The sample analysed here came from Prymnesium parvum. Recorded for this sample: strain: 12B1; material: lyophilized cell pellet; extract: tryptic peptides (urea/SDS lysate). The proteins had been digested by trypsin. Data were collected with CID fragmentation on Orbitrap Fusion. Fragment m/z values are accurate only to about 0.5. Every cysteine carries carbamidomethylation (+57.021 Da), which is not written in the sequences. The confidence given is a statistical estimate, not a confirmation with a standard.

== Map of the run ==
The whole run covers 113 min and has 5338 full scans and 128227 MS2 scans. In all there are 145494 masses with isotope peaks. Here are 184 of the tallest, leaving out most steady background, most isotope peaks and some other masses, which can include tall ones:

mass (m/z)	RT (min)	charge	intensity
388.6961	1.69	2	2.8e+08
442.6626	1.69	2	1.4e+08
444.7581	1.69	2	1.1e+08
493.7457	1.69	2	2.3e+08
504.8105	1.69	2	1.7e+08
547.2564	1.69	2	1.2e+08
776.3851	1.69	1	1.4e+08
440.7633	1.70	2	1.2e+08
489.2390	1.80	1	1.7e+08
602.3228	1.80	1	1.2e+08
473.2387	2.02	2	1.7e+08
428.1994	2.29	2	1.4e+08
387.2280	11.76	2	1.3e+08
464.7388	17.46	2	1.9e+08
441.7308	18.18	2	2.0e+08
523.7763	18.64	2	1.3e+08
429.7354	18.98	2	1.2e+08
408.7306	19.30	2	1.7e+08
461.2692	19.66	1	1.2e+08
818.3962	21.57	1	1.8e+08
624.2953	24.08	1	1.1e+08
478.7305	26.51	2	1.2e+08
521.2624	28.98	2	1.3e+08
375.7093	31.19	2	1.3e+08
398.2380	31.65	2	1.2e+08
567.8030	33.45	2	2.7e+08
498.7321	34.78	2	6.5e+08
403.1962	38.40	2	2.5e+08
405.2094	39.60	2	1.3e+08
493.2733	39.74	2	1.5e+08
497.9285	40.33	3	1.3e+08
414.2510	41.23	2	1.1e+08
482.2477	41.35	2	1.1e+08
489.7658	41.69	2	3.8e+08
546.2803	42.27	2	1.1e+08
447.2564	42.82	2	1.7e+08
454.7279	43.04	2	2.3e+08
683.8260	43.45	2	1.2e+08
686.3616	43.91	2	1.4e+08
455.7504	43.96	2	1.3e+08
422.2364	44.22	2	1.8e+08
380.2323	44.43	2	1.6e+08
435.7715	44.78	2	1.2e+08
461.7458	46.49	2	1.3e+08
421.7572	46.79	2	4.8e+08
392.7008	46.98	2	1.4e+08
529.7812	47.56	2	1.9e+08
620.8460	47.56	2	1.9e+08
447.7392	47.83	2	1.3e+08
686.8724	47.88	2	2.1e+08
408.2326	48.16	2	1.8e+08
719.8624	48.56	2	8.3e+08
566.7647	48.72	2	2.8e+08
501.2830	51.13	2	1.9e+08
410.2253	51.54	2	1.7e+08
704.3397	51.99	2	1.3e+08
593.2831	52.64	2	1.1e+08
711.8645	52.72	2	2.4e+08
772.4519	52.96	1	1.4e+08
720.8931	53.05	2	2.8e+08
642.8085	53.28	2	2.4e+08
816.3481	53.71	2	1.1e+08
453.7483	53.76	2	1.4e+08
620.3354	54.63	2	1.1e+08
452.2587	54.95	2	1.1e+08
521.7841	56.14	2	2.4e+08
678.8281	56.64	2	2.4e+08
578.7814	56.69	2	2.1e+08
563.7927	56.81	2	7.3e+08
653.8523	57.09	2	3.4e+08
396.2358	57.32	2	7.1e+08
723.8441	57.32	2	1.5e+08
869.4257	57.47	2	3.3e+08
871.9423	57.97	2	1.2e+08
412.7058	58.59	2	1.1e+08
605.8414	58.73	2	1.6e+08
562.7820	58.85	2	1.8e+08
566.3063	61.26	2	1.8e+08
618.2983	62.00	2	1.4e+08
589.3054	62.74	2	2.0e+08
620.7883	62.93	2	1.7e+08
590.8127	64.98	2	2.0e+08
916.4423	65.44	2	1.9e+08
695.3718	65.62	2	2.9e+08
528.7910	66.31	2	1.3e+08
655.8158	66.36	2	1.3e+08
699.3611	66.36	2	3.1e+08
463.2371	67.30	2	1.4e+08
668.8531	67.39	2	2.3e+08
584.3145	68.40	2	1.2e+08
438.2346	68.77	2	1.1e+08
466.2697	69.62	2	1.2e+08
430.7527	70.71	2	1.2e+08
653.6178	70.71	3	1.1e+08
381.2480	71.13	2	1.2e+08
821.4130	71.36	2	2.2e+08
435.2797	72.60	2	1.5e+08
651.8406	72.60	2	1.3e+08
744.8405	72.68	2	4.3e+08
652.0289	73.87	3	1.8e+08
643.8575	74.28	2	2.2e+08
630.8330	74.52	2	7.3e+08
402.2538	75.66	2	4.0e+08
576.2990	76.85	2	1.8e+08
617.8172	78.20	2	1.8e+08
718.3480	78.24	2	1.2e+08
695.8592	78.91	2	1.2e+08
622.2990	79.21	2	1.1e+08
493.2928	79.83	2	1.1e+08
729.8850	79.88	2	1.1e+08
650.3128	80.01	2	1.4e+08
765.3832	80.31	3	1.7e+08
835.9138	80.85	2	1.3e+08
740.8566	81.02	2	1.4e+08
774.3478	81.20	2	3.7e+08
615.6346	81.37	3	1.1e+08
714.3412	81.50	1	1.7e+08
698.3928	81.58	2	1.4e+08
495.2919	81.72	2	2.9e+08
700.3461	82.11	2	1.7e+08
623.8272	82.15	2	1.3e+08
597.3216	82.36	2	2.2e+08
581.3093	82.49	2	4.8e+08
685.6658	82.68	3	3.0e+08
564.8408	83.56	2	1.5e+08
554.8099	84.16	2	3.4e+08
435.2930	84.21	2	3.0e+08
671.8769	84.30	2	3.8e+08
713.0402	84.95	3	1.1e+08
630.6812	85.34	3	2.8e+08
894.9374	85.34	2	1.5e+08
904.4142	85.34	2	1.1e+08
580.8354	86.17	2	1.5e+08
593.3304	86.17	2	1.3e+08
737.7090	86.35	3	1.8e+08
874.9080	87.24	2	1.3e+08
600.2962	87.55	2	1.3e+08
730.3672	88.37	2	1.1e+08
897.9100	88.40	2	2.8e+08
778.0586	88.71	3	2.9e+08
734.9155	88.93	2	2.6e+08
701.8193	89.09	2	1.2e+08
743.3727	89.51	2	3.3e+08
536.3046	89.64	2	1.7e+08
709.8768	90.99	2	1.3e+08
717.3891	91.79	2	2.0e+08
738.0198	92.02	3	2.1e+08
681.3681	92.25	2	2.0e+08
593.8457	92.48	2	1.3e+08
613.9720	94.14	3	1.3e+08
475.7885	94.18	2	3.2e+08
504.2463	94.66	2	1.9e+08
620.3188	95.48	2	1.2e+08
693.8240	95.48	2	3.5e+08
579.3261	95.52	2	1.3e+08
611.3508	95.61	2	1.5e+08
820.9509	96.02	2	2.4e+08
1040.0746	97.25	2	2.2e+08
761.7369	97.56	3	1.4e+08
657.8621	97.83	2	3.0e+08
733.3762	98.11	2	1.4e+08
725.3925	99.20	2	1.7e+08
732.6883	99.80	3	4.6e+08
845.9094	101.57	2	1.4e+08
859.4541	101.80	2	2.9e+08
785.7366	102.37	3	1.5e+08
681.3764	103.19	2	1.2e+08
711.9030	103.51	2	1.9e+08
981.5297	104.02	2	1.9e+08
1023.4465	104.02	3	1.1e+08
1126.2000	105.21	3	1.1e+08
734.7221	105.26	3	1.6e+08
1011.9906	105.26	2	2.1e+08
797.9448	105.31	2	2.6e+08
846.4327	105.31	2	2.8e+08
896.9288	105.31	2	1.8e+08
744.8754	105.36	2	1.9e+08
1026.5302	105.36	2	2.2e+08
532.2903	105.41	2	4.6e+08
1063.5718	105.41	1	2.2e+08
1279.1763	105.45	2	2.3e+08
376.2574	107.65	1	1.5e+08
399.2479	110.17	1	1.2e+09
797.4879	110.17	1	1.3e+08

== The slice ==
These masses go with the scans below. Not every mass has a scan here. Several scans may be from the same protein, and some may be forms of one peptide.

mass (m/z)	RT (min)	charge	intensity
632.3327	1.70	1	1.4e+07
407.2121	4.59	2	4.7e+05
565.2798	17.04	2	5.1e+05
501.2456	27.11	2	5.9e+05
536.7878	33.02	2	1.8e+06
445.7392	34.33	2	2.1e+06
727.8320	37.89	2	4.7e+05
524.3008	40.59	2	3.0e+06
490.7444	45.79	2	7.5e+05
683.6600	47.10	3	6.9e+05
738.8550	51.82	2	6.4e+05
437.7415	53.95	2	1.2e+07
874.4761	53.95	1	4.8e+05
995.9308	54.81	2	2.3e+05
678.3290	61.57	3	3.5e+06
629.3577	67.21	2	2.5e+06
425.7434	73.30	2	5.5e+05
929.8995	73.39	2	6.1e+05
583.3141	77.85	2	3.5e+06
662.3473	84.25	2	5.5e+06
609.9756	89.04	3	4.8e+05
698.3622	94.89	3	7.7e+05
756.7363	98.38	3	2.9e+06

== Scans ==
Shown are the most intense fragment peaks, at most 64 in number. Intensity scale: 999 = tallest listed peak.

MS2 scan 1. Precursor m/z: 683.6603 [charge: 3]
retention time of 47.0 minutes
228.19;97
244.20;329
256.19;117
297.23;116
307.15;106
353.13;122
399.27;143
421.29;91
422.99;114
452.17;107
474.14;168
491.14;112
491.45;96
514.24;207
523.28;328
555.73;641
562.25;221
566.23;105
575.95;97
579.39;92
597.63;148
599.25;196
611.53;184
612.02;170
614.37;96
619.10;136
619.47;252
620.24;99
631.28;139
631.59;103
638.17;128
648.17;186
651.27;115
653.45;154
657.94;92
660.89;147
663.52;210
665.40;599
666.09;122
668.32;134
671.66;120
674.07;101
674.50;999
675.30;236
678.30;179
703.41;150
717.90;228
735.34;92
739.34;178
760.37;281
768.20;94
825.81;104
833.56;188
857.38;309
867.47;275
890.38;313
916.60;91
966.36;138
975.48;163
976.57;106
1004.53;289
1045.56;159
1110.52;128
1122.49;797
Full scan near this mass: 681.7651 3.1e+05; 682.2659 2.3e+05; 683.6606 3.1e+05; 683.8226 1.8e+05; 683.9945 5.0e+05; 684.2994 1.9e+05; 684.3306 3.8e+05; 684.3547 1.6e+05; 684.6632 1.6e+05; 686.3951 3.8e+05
Peptide candidates:
1. VGLEDTNKM[Oxidation]PDGTLATNEK	99%
Protein: 3-keto-5-aminohexanoate cleavage enzyme (AB1Y20_021751, A0AB34JKC5)
Fragment assignments:
b4: 399.27
y4: 491.14
b5: 514.24
y10++: 523.28
y5: 562.25
y12++: 660.89
y13++: 717.90
b14-H2O++: 735.34
y15++: 825.81
y8: 833.56
b8: 857.38
y16++: 890.38
y18++: 975.48
b9: 1004.53
y10: 1045.56

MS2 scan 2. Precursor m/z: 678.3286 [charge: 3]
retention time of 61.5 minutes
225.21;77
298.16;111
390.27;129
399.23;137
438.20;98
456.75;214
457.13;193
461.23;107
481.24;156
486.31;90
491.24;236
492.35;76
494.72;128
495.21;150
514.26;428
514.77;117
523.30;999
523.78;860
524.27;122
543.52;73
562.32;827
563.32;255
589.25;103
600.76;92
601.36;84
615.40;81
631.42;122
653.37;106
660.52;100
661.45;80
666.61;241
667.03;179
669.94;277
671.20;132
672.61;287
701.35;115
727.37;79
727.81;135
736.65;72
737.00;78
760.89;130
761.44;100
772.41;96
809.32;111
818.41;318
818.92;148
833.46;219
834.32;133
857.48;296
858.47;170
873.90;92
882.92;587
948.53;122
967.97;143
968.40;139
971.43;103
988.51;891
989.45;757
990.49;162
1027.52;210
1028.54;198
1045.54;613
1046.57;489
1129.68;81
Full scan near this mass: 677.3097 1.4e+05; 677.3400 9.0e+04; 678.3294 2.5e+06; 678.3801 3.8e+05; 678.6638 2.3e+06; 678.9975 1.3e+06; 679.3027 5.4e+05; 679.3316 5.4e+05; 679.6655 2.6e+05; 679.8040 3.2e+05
Relative to scan 1, the neutral mass is about 16.00 Da lighter. Shared peaks include that scan's b4, b5, b8, y4, y5, y8, y10 and y10++. Moved by the same mass: scan 1's b9 to 988.51.
Peptide candidates:
1. VGLEDTNKMPDGTLATNEK	99%
Protein: 3-keto-5-aminohexanoate cleavage enzyme (AB1Y20_021751, A0AB34JKC5)
Fragment assignments:
y3: 390.27
b4: 399.23
y4: 491.24
y4 M+1: 492.35
b9++: 494.72
b5: 514.26
y10++: 523.30
b10++: 543.52
y5: 562.32
y5 M+1: 563.32
b11++: 600.76
b6: 615.40
precursor-H2O+++: 672.61
b14-H2O++: 727.37
b14++: 736.65
y8: 833.46
y8 M+1: 834.32
b8: 857.48
b8 M+1: 858.47
y9: 948.53
b9: 988.51
y10: 1045.54
y10 M+1: 1046.57

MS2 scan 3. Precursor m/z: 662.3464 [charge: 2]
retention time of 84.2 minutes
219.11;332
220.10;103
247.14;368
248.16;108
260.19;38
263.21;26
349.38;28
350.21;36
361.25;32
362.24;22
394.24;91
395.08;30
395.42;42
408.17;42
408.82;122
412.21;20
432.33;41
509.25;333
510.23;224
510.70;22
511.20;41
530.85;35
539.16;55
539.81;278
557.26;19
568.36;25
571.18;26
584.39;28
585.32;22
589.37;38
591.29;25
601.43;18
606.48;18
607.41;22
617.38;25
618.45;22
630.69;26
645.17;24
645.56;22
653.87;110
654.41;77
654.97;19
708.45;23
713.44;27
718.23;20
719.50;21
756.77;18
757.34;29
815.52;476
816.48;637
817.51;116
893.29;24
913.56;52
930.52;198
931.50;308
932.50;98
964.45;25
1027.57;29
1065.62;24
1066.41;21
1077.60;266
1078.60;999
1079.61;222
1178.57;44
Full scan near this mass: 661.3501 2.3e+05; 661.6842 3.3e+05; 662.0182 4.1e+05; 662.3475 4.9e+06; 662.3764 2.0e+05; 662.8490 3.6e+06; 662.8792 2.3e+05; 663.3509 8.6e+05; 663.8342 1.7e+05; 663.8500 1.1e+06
Peptide candidates:
1. FVFDPTGQATLK	99%
Protein: Ion transport domain-containing protein (AB1Y20_016059, A0AB34JZJ7)
Fragment assignments:
a2: 219.11
b2: 247.14
y2: 260.19
y3: 361.25
b3: 394.24
b3 M+1: 395.08
y4: 432.33
b4: 509.25
y6: 617.38
y8: 815.52
y9-NH3: 913.56
y9: 930.52
y10: 1077.60

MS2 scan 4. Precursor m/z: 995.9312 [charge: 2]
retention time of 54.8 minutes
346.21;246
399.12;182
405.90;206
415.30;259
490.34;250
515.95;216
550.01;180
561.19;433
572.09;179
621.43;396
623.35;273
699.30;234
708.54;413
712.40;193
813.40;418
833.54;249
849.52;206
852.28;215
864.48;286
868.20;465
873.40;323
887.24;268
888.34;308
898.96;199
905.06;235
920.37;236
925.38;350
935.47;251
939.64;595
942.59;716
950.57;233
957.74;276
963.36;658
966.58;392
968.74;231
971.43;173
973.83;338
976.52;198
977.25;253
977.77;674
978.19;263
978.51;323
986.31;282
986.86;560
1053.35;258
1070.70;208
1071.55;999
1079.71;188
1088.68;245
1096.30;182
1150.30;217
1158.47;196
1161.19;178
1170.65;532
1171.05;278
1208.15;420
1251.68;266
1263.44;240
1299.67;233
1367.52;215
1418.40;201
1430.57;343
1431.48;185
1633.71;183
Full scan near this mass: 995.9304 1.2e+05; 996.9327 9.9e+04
Peptide candidates:
1. [Acetyl]-ASSSDAMEVEETQTHAQK	99%
Protein: AAA+ ATPase domain-containing protein (AB1Y20_020058, A0AB34JW89)
Fragment assignments:
y3: 346.21
b5: 490.34
b6: 561.19
y6: 712.40
y7: 813.40
b9: 920.37
y17++: 939.64
y8: 942.59
precursor-H2O++: 986.86
y9: 1071.55
y10: 1170.65
y11: 1299.67
y12: 1430.57
y12 M+1: 1431.48

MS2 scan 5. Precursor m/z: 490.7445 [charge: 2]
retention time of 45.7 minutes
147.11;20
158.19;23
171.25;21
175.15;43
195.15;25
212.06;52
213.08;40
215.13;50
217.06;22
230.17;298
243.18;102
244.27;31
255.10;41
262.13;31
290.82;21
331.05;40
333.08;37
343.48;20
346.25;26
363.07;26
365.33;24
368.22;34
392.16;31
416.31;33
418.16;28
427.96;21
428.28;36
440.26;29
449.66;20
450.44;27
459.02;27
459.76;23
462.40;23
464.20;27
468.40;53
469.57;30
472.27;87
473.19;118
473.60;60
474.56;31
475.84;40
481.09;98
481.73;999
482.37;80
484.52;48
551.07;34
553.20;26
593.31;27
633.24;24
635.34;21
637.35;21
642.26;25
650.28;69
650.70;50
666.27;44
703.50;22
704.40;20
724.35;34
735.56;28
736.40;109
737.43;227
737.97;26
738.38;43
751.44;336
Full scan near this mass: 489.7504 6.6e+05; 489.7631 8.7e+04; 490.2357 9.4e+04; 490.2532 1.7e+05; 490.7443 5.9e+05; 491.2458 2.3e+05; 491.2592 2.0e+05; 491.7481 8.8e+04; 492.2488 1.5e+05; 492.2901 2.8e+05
Peptide candidates:
1. TQTSVMWK	99%
Protein: Ion transport domain-containing protein (AB1Y20_016059, A0AB34JZJ7)
Fragment assignments:
y1: 147.11
b2-H2O: 212.06
b2: 230.17
b3: 331.05
y2: 333.08
b4: 418.16
y3: 464.20
precursor-H2O++: 481.73
y5: 650.28
y6: 751.44

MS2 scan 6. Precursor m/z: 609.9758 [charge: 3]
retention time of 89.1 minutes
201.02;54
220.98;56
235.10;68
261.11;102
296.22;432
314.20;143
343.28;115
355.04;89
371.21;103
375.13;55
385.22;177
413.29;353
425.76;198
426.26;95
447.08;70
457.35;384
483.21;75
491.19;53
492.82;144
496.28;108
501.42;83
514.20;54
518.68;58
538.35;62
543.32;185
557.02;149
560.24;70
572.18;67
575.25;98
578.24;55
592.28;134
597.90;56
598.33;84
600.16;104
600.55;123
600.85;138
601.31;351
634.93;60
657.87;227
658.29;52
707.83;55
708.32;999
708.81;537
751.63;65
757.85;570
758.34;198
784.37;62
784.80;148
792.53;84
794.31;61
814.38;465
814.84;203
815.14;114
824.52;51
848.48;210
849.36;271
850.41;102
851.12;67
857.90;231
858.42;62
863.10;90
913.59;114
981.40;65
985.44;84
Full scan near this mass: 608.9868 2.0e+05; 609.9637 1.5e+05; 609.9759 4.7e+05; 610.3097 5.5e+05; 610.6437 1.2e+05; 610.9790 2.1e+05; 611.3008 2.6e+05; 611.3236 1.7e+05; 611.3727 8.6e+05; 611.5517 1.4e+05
Peptide candidates:
1. LSLVTDYADPLDVHNR	99%
Protein: 1,3-beta-glucan synthase (AB1Y20_004246, A0AB34J8K4)
Fragment assignments:
b2: 201.02
b3-H2O: 296.22
b3: 314.20
b4: 413.29
y7++: 425.76
y3: 426.26
y8++: 483.21
b5-H2O: 496.28
b5: 514.20
y9++: 518.68
b10++: 538.35
y10++: 600.55
a6: 601.31
y11++: 657.87
y12++: 708.32
y13++: 757.85
b7: 792.53
y14++: 814.38
y15++: 857.90

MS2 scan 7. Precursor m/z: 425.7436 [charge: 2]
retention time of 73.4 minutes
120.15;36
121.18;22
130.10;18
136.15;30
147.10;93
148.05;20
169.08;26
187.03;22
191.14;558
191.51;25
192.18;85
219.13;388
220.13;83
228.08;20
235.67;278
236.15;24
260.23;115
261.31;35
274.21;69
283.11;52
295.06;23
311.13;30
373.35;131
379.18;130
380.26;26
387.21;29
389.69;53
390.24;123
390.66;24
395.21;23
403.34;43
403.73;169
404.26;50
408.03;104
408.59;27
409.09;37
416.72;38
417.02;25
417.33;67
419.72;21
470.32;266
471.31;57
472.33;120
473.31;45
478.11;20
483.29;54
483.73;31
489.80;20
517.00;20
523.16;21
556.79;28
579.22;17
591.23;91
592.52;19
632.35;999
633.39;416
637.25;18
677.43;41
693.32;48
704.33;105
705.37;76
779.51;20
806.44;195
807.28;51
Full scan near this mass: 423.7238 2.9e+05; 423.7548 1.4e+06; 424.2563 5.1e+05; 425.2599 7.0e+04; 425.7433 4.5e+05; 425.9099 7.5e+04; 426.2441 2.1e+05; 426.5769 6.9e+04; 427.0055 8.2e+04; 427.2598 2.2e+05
Peptide candidates:
1. AFCVLLK	99%
Protein: Uncharacterized protein (AB1Y20_009101, A0AB34K402)
Fragment assignments:
imm(F): 120.15
y1-NH3: 130.10
y1: 147.10
a2: 191.14
b2: 219.13
y2: 260.23
y3: 373.35
b3: 379.18
b3 M+1: 380.26
y6++: 390.24
y4: 472.33
y4 M+1: 473.31
b4: 478.11
b5: 591.23
y5: 632.35
y5 M+1: 633.39
b6: 704.33
y6: 779.51

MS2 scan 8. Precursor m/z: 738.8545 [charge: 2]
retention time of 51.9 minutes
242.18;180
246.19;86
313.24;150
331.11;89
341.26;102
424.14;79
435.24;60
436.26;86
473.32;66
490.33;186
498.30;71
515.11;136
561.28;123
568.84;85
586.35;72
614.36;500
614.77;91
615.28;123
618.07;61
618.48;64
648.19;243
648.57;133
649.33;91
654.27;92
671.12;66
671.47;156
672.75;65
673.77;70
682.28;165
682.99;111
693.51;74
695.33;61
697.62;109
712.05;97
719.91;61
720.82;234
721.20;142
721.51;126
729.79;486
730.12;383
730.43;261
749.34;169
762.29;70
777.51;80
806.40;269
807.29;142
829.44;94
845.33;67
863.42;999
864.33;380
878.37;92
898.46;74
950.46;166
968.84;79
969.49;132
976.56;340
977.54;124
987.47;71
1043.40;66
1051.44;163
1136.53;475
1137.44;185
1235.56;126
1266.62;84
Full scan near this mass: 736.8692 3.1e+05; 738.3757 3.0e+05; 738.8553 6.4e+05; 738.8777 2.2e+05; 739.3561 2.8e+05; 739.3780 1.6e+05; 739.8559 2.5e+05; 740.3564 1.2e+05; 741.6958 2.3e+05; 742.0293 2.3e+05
Peptide candidates:
1. AVAVCIGGTSADEAR	99%
Protein: Uroporphyrinogen-III synthase (AB1Y20_010809, A0AB34ISV9)
Fragment assignments:
b3: 242.18
y2: 246.19
a4: 313.24
b4: 341.26
y4: 490.33
y5: 561.28
y11++: 568.84
a6: 586.35
b6: 614.36
y12++: 618.48
y6: 648.19
b7: 671.47
precursor-H2O++: 729.79
y7: 749.34
y8: 806.40
y8 M+1: 807.29
b9: 829.44
y9-H2O: 845.33
y9: 863.42
y9 M+1: 864.33
b10-H2O: 898.46
b11-H2O: 969.49
y10: 976.56
y10 M+1: 977.54
b11: 987.47
y11: 1136.53
y11 M+1: 1137.44
y12: 1235.56

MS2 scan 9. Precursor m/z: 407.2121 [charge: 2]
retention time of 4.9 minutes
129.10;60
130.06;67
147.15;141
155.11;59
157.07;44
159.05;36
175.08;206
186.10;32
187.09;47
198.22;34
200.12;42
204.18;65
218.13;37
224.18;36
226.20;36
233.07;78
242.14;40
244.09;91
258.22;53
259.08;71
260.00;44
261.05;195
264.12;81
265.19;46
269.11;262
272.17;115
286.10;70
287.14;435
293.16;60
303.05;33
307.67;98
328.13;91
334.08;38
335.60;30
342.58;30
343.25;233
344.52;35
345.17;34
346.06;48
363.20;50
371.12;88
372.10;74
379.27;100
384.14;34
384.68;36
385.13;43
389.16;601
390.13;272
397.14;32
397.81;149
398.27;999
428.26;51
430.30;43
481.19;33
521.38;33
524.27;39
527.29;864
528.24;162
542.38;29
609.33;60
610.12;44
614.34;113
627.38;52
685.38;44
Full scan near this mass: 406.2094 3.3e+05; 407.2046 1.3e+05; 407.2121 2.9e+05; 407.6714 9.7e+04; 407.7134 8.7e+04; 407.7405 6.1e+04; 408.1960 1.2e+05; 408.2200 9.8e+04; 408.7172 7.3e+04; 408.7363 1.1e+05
Peptide candidates:
1. AGASPGTPR	99%
Protein: Ion transport domain-containing protein (AB1Y20_016059, A0AB34JZJ7)
Fragment assignments:
b2: 129.10
y1-H2O: 157.07
y1: 175.08
b3: 200.12
y5++: 264.12
b4-H2O: 269.11
y2: 272.17
b4: 287.14
y6++: 307.67
y7++: 343.25
b5: 384.14
precursor-H2O++: 398.27
y4: 430.30
b7-H2O: 524.27
y5: 527.29
y5 M+1: 528.24
b7: 542.38
y6: 614.34
y7: 685.38

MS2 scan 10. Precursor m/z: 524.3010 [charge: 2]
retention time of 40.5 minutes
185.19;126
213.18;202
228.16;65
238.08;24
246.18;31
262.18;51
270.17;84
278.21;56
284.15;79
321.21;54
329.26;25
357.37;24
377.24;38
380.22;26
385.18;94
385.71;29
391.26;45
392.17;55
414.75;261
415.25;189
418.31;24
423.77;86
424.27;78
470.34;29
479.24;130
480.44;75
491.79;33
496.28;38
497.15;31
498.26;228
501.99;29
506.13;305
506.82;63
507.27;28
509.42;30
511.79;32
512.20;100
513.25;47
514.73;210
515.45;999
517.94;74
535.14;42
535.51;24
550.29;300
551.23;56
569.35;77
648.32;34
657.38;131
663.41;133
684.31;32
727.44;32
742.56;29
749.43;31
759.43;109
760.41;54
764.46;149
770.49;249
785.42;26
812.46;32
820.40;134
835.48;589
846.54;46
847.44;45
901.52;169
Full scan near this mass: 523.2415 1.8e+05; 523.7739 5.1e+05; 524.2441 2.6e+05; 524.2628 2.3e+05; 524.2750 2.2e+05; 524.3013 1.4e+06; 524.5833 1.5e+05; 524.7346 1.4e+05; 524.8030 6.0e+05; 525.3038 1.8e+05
Peptide candidates:
1. VLATLASASSK	99%
Protein: Phospholipase A-2-activating protein (AB1Y20_008053, A0AB34IVK0)
Fragment assignments:
a2: 185.19
b2: 213.18
b3: 284.15
y3: 321.21
b4: 385.18
y4: 392.17
a5: 470.34
y5: 479.24
b5: 498.26
precursor-H2O++: 515.45
y6: 550.29
y6 M+1: 551.23
b6: 569.35
y7: 663.41
b8: 727.44
y8: 764.46
y9: 835.48
b10: 901.52

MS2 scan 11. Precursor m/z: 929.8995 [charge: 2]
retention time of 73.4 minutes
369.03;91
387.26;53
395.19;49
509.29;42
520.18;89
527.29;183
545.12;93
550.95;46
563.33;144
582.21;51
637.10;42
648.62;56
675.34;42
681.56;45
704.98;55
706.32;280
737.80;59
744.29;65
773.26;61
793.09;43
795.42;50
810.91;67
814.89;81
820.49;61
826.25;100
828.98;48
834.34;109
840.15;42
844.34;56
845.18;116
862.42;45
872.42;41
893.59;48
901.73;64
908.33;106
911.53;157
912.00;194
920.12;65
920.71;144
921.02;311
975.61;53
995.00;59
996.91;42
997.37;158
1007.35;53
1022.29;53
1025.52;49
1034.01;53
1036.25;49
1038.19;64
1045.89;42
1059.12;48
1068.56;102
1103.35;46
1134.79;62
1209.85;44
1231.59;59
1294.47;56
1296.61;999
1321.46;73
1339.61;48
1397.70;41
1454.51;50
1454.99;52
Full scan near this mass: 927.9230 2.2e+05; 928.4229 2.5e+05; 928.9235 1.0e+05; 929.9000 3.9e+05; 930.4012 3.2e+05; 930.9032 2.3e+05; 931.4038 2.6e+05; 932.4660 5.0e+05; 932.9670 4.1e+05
Peptide candidates:
1. DSTTGTPMAYQWSNGSR	99%
Protein: Phospholipase A-2-activating protein (AB1Y20_008053, A0AB34IVK0)
Fragment assignments:
b4-H2O: 387.26
y5: 520.18
b6-H2O: 545.12
b6: 563.33
y6: 706.32
b8-H2O: 773.26
y15++: 828.98
y7: 834.34
b9-H2O: 844.34
b9: 862.42
y16++: 872.42
precursor-H2O++: 921.02
y8: 997.37
b10-H2O: 1007.35
b10: 1025.52
y9: 1068.56
y11: 1296.61
b12-H2O: 1321.46
b12: 1339.61
y12: 1397.70
y13: 1454.51

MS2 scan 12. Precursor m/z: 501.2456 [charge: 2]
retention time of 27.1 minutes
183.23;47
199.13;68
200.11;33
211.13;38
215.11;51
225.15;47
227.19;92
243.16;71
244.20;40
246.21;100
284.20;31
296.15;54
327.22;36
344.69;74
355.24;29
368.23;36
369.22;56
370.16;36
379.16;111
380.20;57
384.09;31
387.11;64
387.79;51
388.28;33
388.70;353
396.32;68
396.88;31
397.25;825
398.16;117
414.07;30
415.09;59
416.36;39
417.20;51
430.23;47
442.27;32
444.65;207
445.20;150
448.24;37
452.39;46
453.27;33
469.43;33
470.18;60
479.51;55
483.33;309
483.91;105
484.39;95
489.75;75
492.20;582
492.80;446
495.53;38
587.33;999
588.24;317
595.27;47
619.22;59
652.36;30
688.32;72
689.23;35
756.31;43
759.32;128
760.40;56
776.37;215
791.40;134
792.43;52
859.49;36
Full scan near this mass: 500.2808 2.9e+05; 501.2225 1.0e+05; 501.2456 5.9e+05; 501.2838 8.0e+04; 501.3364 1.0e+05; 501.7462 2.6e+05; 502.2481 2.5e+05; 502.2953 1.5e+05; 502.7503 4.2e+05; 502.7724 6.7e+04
Peptide candidates:
1. EIATPDEAR	75%
2. other	25%
Protein: 3-keto-5-aminohexanoate cleavage enzyme (AB1Y20_021751, A0AB34JKC5), if the peptide is right
Fragment assignments:
a2: 215.11
b2-H2O: 225.15
b2: 243.16
y2: 246.21
b3-H2O: 296.15
b4-H2O: 397.25
b4-H2O M+1: 398.16
precursor-H2O++: 492.20
y5: 587.33
y5 M+1: 588.24
y6: 688.32
y6 M+1: 689.23
b7: 756.31
y7: 759.32
y7 M+1: 760.40

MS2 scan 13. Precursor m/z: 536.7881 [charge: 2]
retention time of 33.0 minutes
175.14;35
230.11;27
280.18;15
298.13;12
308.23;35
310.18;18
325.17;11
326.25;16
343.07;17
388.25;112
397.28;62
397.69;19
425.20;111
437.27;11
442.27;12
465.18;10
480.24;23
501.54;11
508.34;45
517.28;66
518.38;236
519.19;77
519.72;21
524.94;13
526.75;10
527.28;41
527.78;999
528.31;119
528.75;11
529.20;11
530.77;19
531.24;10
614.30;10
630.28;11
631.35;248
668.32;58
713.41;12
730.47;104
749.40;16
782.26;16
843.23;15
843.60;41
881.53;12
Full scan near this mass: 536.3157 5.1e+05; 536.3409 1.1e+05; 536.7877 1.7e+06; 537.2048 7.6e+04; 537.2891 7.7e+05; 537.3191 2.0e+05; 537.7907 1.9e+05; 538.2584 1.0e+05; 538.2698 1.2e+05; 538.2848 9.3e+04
Peptide candidates:
1. QTIVNEGGVR	99%
Protein: Uncharacterized protein (AB1Y20_009101, A0AB34K402)
Fragment assignments:
y1: 175.14
b2: 230.11
y4: 388.25
b4-NH3: 425.20
y5: 517.28
precursor-H2O++: 527.78
y6: 631.35
b6-NH3: 668.32
y7: 730.47
y8: 843.60

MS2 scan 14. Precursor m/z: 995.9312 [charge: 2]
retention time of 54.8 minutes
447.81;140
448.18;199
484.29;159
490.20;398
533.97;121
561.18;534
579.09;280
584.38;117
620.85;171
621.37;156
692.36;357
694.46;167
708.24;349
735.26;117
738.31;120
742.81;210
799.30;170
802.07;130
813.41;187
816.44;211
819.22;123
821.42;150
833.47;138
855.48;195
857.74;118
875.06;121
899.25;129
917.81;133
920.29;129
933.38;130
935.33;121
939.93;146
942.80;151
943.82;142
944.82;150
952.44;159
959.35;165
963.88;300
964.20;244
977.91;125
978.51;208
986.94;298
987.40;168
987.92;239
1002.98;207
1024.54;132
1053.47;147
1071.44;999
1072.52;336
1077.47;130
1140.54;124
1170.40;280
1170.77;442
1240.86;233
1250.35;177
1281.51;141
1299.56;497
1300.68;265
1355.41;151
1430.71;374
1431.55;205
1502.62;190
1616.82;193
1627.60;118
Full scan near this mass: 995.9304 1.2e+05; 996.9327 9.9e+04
The same precursor as scan 4 and at about the same time. Shared peaks include scan 4's b5, b6, b9, y7, y9, y10, y11 and y12.
Peptide candidates:
1. [Acetyl]-ASSSDAMEVEETQTHAQK	99%
Protein: AAA+ ATPase domain-containing protein (AB1Y20_020058, A0AB34JW89)
Fragment assignments:
b5: 490.20
b6: 561.18
y5: 584.38
b7: 692.36
y6-H2O: 694.46
y7: 813.41
b8: 821.42
b9: 920.29
precursor-H2O++: 986.94
y9-H2O: 1053.47
y9: 1071.44
y9 M+1: 1072.52
y10: 1170.77
y11: 1299.56
y11 M+1: 1300.68
y12: 1430.71
y12 M+1: 1431.55
y14: 1616.82
b15-H2O: 1627.60

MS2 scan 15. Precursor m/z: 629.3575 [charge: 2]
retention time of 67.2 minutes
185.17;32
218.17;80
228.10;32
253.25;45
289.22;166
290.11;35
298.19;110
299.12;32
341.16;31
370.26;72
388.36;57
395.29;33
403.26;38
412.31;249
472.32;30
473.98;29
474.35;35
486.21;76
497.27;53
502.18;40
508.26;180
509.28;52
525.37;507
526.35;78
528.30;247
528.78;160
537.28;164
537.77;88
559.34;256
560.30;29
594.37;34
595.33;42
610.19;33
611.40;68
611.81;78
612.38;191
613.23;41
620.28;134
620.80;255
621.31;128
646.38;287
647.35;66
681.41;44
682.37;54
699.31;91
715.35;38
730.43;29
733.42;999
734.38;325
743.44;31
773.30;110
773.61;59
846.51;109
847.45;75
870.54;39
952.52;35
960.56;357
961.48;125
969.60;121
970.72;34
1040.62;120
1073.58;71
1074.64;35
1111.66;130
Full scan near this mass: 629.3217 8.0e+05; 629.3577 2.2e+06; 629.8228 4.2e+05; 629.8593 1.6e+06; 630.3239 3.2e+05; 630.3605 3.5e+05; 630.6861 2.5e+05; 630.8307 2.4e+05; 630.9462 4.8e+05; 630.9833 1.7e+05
Peptide candidates:
1. ALINLSSGNVAAK	99%
Protein: Uncharacterized protein (AB1Y20_009101, A0AB34K402)
Fragment assignments:
b2: 185.17
y2: 218.17
y3: 289.22
b3: 298.19
y4-H2O: 370.26
y4: 388.36
b4-NH3: 395.29
b4: 412.31
y5: 502.18
b5-NH3: 508.26
b5-NH3 M+1: 509.28
b5: 525.37
b5 M+1: 526.35
y11-H2O++: 528.30
y11++: 537.28
y6: 559.34
y6 M+1: 560.30
b6-H2O: 594.37
b6-NH3: 595.33
b6: 612.38
b6 M+1: 613.23
precursor-H2O++: 620.28
y7: 646.38
y7 M+1: 647.35
b7-H2O: 681.41
b7-NH3: 682.37
b7: 699.31
y8-H2O: 715.35
y8: 733.42
y8 M+1: 734.38
y9: 846.51
y9 M+1: 847.45
b9: 870.54
b10-NH3: 952.52
y10: 960.56
y10 M+1: 961.48
b10: 969.60
b10 M+1: 970.72
b11: 1040.62
y11: 1073.58
y11 M+1: 1074.64
b12: 1111.66

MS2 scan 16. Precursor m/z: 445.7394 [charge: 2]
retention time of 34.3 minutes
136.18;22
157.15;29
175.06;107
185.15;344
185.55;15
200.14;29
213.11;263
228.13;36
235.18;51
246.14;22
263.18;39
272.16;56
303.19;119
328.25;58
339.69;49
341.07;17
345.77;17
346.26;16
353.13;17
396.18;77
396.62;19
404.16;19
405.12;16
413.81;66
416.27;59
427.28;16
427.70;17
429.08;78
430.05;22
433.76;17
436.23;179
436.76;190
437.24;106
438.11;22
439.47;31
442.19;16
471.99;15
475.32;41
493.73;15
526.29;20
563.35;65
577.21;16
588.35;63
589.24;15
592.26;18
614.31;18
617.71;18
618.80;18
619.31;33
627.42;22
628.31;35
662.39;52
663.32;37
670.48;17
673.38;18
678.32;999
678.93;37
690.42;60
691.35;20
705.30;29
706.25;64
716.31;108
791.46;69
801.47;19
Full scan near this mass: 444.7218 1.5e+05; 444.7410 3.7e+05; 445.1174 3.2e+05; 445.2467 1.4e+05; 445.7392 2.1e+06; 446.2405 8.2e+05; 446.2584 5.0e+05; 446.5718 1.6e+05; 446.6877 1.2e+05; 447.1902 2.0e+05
Peptide candidates:
1. VLDM[Oxidation]IQR	98%
Protein: RNA helicase (AB1Y20_002675, A0AB34JBV0)
Fragment assignments:
y1-H2O: 157.15
y1: 175.06
a2: 185.15
b2: 213.11
y2: 303.19
b3: 328.25
y5++: 339.69
y6++: 396.18
y3: 416.27
precursor-H2O++: 436.76
b4: 475.32
y4: 563.35
b5: 588.35
b5 M+1: 589.24
y5: 678.32
b6: 716.31
y6: 791.46

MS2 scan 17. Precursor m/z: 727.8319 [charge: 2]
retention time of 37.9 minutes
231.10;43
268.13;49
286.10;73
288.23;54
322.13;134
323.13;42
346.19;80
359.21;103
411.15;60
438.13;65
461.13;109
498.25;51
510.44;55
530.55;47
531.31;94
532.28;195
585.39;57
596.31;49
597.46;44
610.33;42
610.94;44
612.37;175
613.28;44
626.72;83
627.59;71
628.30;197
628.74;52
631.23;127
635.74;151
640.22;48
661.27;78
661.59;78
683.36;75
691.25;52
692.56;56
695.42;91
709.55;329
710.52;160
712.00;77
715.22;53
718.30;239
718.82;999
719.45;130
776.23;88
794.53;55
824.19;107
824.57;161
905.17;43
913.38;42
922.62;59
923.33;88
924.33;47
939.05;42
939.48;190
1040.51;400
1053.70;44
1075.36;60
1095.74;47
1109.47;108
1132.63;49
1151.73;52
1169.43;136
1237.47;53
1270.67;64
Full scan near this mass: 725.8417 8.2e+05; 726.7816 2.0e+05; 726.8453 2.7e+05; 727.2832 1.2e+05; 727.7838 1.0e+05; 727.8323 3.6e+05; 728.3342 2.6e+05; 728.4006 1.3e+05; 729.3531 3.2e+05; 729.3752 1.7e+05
Peptide candidates:
1. LATETDYEADQAK	99%
Protein: 1,3-beta-glucan synthase (AB1Y20_004246, A0AB34J8K4)
Fragment assignments:
b3-H2O: 268.13
b3: 286.10
y6-H2O++: 322.13
y3: 346.19
y4: 461.13
b5-H2O: 498.25
y5: 532.28
y10++: 585.39
y11-H2O++: 626.72
b6: 631.23
y11++: 635.74
y6: 661.27
precursor-H2O++: 718.82
b7-H2O: 776.23
b7: 794.53
y7: 824.57
b8: 923.33
b8 M+1: 924.33
y8: 939.48
y9: 1040.51
b10: 1109.47
y10: 1169.43
b11: 1237.47
y11: 1270.67

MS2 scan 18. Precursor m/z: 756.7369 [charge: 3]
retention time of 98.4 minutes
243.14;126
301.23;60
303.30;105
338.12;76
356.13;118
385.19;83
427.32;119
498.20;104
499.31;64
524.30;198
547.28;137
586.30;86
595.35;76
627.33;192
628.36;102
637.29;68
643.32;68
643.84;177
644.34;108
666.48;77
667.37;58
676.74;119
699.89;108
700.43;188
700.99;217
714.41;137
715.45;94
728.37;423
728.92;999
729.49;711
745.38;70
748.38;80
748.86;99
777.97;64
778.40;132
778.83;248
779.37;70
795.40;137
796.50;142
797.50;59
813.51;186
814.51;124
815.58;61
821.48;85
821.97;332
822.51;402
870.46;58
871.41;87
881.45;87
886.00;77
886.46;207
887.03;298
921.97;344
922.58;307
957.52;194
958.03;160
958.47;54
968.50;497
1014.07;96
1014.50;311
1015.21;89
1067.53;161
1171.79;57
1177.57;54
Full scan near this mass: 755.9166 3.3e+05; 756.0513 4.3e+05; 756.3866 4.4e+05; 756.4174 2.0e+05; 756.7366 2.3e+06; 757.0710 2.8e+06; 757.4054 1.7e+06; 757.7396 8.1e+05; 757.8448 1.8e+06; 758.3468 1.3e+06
Peptide candidates:
1. LELAAESVGIDPTVGELVGDKR	99%
Protein: Ion transport domain-containing protein (AB1Y20_016059, A0AB34JZJ7)
Fragment assignments:
b2: 243.14
y2: 303.30
b3-H2O: 338.12
b3: 356.13
b4: 427.32
b5: 498.20
y11++: 586.30
b6: 627.33
b6 M+1: 628.36
y12++: 643.84
y13++: 699.89
b7: 714.41
y14++: 728.37
y15++: 778.40
b8-H2O: 795.40
b8: 813.51
b8 M+1: 814.51
y16++: 821.48
b9: 870.46
y17++: 886.46
y18++: 921.97
b12-H2O: 1177.57

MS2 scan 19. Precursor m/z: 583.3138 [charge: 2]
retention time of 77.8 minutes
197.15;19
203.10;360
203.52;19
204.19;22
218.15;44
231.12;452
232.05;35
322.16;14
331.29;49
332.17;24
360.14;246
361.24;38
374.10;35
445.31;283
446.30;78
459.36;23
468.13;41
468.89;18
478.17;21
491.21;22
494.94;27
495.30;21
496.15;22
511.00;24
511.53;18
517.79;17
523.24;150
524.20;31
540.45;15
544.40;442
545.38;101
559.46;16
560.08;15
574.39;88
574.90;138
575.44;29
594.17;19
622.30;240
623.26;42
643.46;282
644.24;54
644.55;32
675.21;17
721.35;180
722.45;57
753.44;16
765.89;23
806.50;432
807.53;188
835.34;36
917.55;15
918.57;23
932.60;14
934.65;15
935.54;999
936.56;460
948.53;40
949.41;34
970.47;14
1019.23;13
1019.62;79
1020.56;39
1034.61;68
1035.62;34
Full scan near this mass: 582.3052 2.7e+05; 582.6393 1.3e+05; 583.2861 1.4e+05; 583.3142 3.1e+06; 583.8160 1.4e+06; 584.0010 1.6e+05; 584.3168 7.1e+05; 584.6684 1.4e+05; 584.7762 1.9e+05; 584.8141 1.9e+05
Peptide candidates:
1. MVEYVVNLAK	99%
Protein: 3-keto-5-aminohexanoate cleavage enzyme (AB1Y20_021751, A0AB34JKC5)
Fragment assignments:
a2: 203.10
y2: 218.15
b2: 231.12
y3: 331.29
b3: 360.14
b3 M+1: 361.24
y4: 445.31
y4 M+1: 446.30
a4: 495.30
b4: 523.24
b4 M+1: 524.20
y5: 544.40
y5 M+1: 545.38
precursor-H2O++: 574.39
b5: 622.30
b5 M+1: 623.26
y6: 643.46
b6: 721.35
b6 M+1: 722.45
y7: 806.50
y7 M+1: 807.53
b7: 835.34
y8-H2O: 917.55
y8-NH3: 918.57
y8: 935.54
y8 M+1: 936.56
b8: 948.53
b9: 1019.62
b9 M+1: 1020.56
y9: 1034.61
y9 M+1: 1035.62

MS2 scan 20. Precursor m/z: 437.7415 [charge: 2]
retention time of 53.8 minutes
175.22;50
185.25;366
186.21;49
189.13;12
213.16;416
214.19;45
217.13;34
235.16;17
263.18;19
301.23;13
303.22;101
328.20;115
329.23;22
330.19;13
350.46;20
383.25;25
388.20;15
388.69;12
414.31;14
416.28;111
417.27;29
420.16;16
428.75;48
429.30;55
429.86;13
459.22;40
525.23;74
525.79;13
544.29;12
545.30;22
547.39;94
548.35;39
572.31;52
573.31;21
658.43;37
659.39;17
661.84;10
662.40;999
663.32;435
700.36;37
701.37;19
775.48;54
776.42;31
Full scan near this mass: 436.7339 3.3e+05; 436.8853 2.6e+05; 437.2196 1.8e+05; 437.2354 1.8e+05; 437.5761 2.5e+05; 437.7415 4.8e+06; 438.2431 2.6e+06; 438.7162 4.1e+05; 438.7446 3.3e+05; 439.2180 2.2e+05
Compared with scan 16, this peptide measures about 16.00 Da lighter. Shared peaks include scan 16's b2, b3, y1, y2 and y3. Shifted by that mass: that scan's b4 to 459.22, b5 to 572.31, b6 to 700.36, y4 to 547.39, y5 to 662.40.
Peptide candidates:
1. VLDMIQR	98%
Protein: RNA helicase (AB1Y20_002675, A0AB34JBV0)
Fragment assignments:
y1: 175.22
a2: 185.25
b2: 213.16
y2: 303.22
b3: 328.20
y3: 416.28
y3 M+1: 417.27
precursor-H2O++: 428.75
b4: 459.22
y4: 547.39
y4 M+1: 548.35
b5: 572.31
b5 M+1: 573.31
y5: 662.40
y5 M+1: 663.32
b6: 700.36
b6 M+1: 701.37
y6: 775.48
y6 M+1: 776.42

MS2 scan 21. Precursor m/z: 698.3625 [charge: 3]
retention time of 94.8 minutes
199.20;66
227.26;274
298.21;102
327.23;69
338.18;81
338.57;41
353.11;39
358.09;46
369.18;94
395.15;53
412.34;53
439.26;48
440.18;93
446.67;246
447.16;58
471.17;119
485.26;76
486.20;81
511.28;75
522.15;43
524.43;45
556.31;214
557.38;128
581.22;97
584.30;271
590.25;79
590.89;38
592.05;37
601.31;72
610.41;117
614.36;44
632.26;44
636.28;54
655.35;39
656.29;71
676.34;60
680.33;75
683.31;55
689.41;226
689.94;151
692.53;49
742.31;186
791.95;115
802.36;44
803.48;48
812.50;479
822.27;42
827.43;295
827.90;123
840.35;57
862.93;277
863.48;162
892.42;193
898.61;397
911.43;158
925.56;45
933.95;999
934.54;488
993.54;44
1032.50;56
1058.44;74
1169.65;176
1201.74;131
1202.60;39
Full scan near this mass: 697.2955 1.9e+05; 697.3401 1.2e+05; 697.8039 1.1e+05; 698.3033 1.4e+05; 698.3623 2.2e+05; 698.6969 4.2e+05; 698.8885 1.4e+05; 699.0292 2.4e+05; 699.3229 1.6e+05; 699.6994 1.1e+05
Peptide candidates:
1. LLAAAAVPHDELPCIAFER	99%
Protein: Uroporphyrinogen-III synthase (AB1Y20_010809, A0AB34ISV9)
Fragment assignments:
a2: 199.20
b2: 227.26
b3: 298.21
b4: 369.18
a5: 412.34
b5: 440.18
y7++: 446.67
b6: 511.28
b12++: 601.31
b7: 610.41
b8-H2O: 689.41
y12++: 742.31
y13++: 791.95
y14++: 827.43
y15++: 862.93
y7: 892.42
y16++: 898.61
y17++: 933.95
b12: 1201.74
b12 M+1: 1202.60

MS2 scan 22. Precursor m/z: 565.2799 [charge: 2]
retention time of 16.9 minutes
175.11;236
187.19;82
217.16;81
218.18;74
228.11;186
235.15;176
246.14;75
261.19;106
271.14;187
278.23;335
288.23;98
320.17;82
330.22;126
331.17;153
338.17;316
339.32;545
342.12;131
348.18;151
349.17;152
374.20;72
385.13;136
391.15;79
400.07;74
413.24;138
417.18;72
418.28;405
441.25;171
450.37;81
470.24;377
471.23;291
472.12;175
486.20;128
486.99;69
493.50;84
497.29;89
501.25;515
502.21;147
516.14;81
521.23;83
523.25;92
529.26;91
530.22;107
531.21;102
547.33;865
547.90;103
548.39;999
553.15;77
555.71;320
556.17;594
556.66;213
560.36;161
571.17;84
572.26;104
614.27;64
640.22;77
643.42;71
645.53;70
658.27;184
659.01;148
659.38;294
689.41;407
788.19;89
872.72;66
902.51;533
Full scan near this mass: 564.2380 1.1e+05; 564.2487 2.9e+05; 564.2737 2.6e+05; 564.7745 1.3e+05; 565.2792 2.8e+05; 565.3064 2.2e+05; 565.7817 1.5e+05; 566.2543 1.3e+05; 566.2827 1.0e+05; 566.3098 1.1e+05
Peptide candidates:
1. VQNVEAENAR	99%
Protein: Kinesin motor domain-containing protein (AB1Y20_007087, A0AB34J291)
Fragment assignments:
y1: 175.11
b2: 228.11
y2: 246.14
b3: 342.12
a4: 413.24
b4: 441.25
b5-NH3: 553.15
precursor-H2O++: 556.17
y5: 560.36
y6: 689.41
y8: 902.51

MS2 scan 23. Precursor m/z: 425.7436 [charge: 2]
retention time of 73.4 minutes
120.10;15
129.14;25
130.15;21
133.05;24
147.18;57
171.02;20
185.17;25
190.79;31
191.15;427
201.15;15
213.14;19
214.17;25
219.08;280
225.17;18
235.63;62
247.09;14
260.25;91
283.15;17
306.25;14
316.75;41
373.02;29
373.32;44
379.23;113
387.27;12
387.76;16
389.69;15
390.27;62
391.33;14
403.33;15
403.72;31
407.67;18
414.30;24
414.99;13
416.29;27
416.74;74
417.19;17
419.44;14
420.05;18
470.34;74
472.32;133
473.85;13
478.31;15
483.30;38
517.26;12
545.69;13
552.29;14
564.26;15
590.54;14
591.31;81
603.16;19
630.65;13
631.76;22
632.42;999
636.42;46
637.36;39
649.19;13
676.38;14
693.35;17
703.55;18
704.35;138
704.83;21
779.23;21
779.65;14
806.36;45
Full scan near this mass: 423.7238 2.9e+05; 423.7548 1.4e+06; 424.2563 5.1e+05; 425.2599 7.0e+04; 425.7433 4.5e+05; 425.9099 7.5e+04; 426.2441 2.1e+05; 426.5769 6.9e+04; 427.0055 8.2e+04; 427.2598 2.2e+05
The same precursor as scan 7 and at about the same time. Recurring here: scan 7's b5, b6, y1, y2, y3, y4, y5 and y6++.
Peptide candidates:
1. AFCVLLK	99%
Protein: Uncharacterized protein (AB1Y20_009101, A0AB34K402)
Fragment assignments:
y1-H2O: 129.14
y1: 147.18
a2: 191.15
b2: 219.08
y2: 260.25
y5++: 316.75
y3: 373.32
b3: 379.23
y6++: 390.27
precursor-H2O++: 416.74
y4: 472.32
b5: 591.31
y5: 632.42
b6: 704.35

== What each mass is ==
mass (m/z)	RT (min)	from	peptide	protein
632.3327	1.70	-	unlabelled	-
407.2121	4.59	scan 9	AGASPGTPR	Ion transport domain-containing protein (A0AB34JZJ7)
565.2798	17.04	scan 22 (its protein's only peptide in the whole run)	VQNVEAENAR	Kinesin motor domain-containing protein (A0AB34J291) (rests on one peptide)
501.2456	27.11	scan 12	EIATPDEAR (uncertain)	3-keto-5-aminohexanoate cleavage enzyme (A0AB34JKC5), if the peptide is right
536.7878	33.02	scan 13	QTIVNEGGVR	Uncharacterized protein (A0AB34K402)
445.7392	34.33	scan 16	VLDM[Oxidation]IQR	RNA helicase (A0AB34JBV0)
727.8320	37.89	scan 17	LATETDYEADQAK	1,3-beta-glucan synthase (A0AB34J8K4)
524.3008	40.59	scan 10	VLATLASASSK	Phospholipase A-2-activating protein (A0AB34IVK0)
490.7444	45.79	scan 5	TQTSVMWK	Ion transport domain-containing protein (A0AB34JZJ7)
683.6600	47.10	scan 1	VGLEDTNKM[Oxidation]PDGTLATNEK	3-keto-5-aminohexanoate cleavage enzyme (A0AB34JKC5)
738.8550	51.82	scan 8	AVAVCIGGTSADEAR	Uroporphyrinogen-III synthase (A0AB34ISV9)
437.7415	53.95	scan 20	VLDMIQR	RNA helicase (A0AB34JBV0)
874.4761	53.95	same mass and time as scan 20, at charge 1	VLDMIQR	RNA helicase (A0AB34JBV0)
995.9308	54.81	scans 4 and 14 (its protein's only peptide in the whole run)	[Acetyl]-ASSSDAMEVEETQTHAQK	AAA+ ATPase domain-containing protein (A0AB34JW89) (rests on one peptide)
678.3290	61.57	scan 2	VGLEDTNKMPDGTLATNEK	3-keto-5-aminohexanoate cleavage enzyme (A0AB34JKC5)
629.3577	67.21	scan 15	ALINLSSGNVAAK	Uncharacterized protein (A0AB34K402)
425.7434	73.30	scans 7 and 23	AFCVLLK	Uncharacterized protein (A0AB34K402)
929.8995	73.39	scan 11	DSTTGTPMAYQWSNGSR	Phospholipase A-2-activating protein (A0AB34IVK0)
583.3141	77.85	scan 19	MVEYVVNLAK	3-keto-5-aminohexanoate cleavage enzyme (A0AB34JKC5)
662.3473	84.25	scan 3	FVFDPTGQATLK	Ion transport domain-containing protein (A0AB34JZJ7)
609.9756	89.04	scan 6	LSLVTDYADPLDVHNR	1,3-beta-glucan synthase (A0AB34J8K4)
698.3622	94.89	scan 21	LLAAAAVPHDELPCIAFER	Uroporphyrinogen-III synthase (A0AB34ISV9)
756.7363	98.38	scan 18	LELAAESVGIDPTVGELVGDKR	Ion transport domain-containing protein (A0AB34JZJ7)

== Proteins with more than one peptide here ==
- Scans 1, 2 and 19: 2 peptides of 3-keto-5-aminohexanoate cleavage enzyme (AB1Y20_021751, A0AB34JKC5). These scans cover residues 233-261 of its 314 residues. Scan 12 may belong here too.
- Scans 3, 5, 9 and 18: 4 peptides of Ion transport domain-containing protein (AB1Y20_016059, A0AB34JZJ7). These scans cover residues 24-35, 300-307, 708-729 and 789-797 of its 832 residues.
- Scans 6 and 17: 2 peptides of 1,3-beta-glucan synthase (AB1Y20_004246, A0AB34J8K4). These scans cover residues 155-170 and 1485-1497 of its 2080 residues.
- Scans 7, 13, 15 and 23: 3 peptides of Uncharacterized protein (AB1Y20_009101, A0AB34K402). These scans cover residues 566-588 and 604-610 of its 789 residues.
- Scans 8 and 21: 2 peptides of Uroporphyrinogen-III synthase (AB1Y20_010809, A0AB34ISV9). These scans cover residues 57-75 and 232-246 of its 274 residues.
- Scans 10 and 11: 2 peptides of Phospholipase A-2-activating protein (AB1Y20_008053, A0AB34IVK0). These scans cover residues 353-369 and 803-813 of its 814 residues.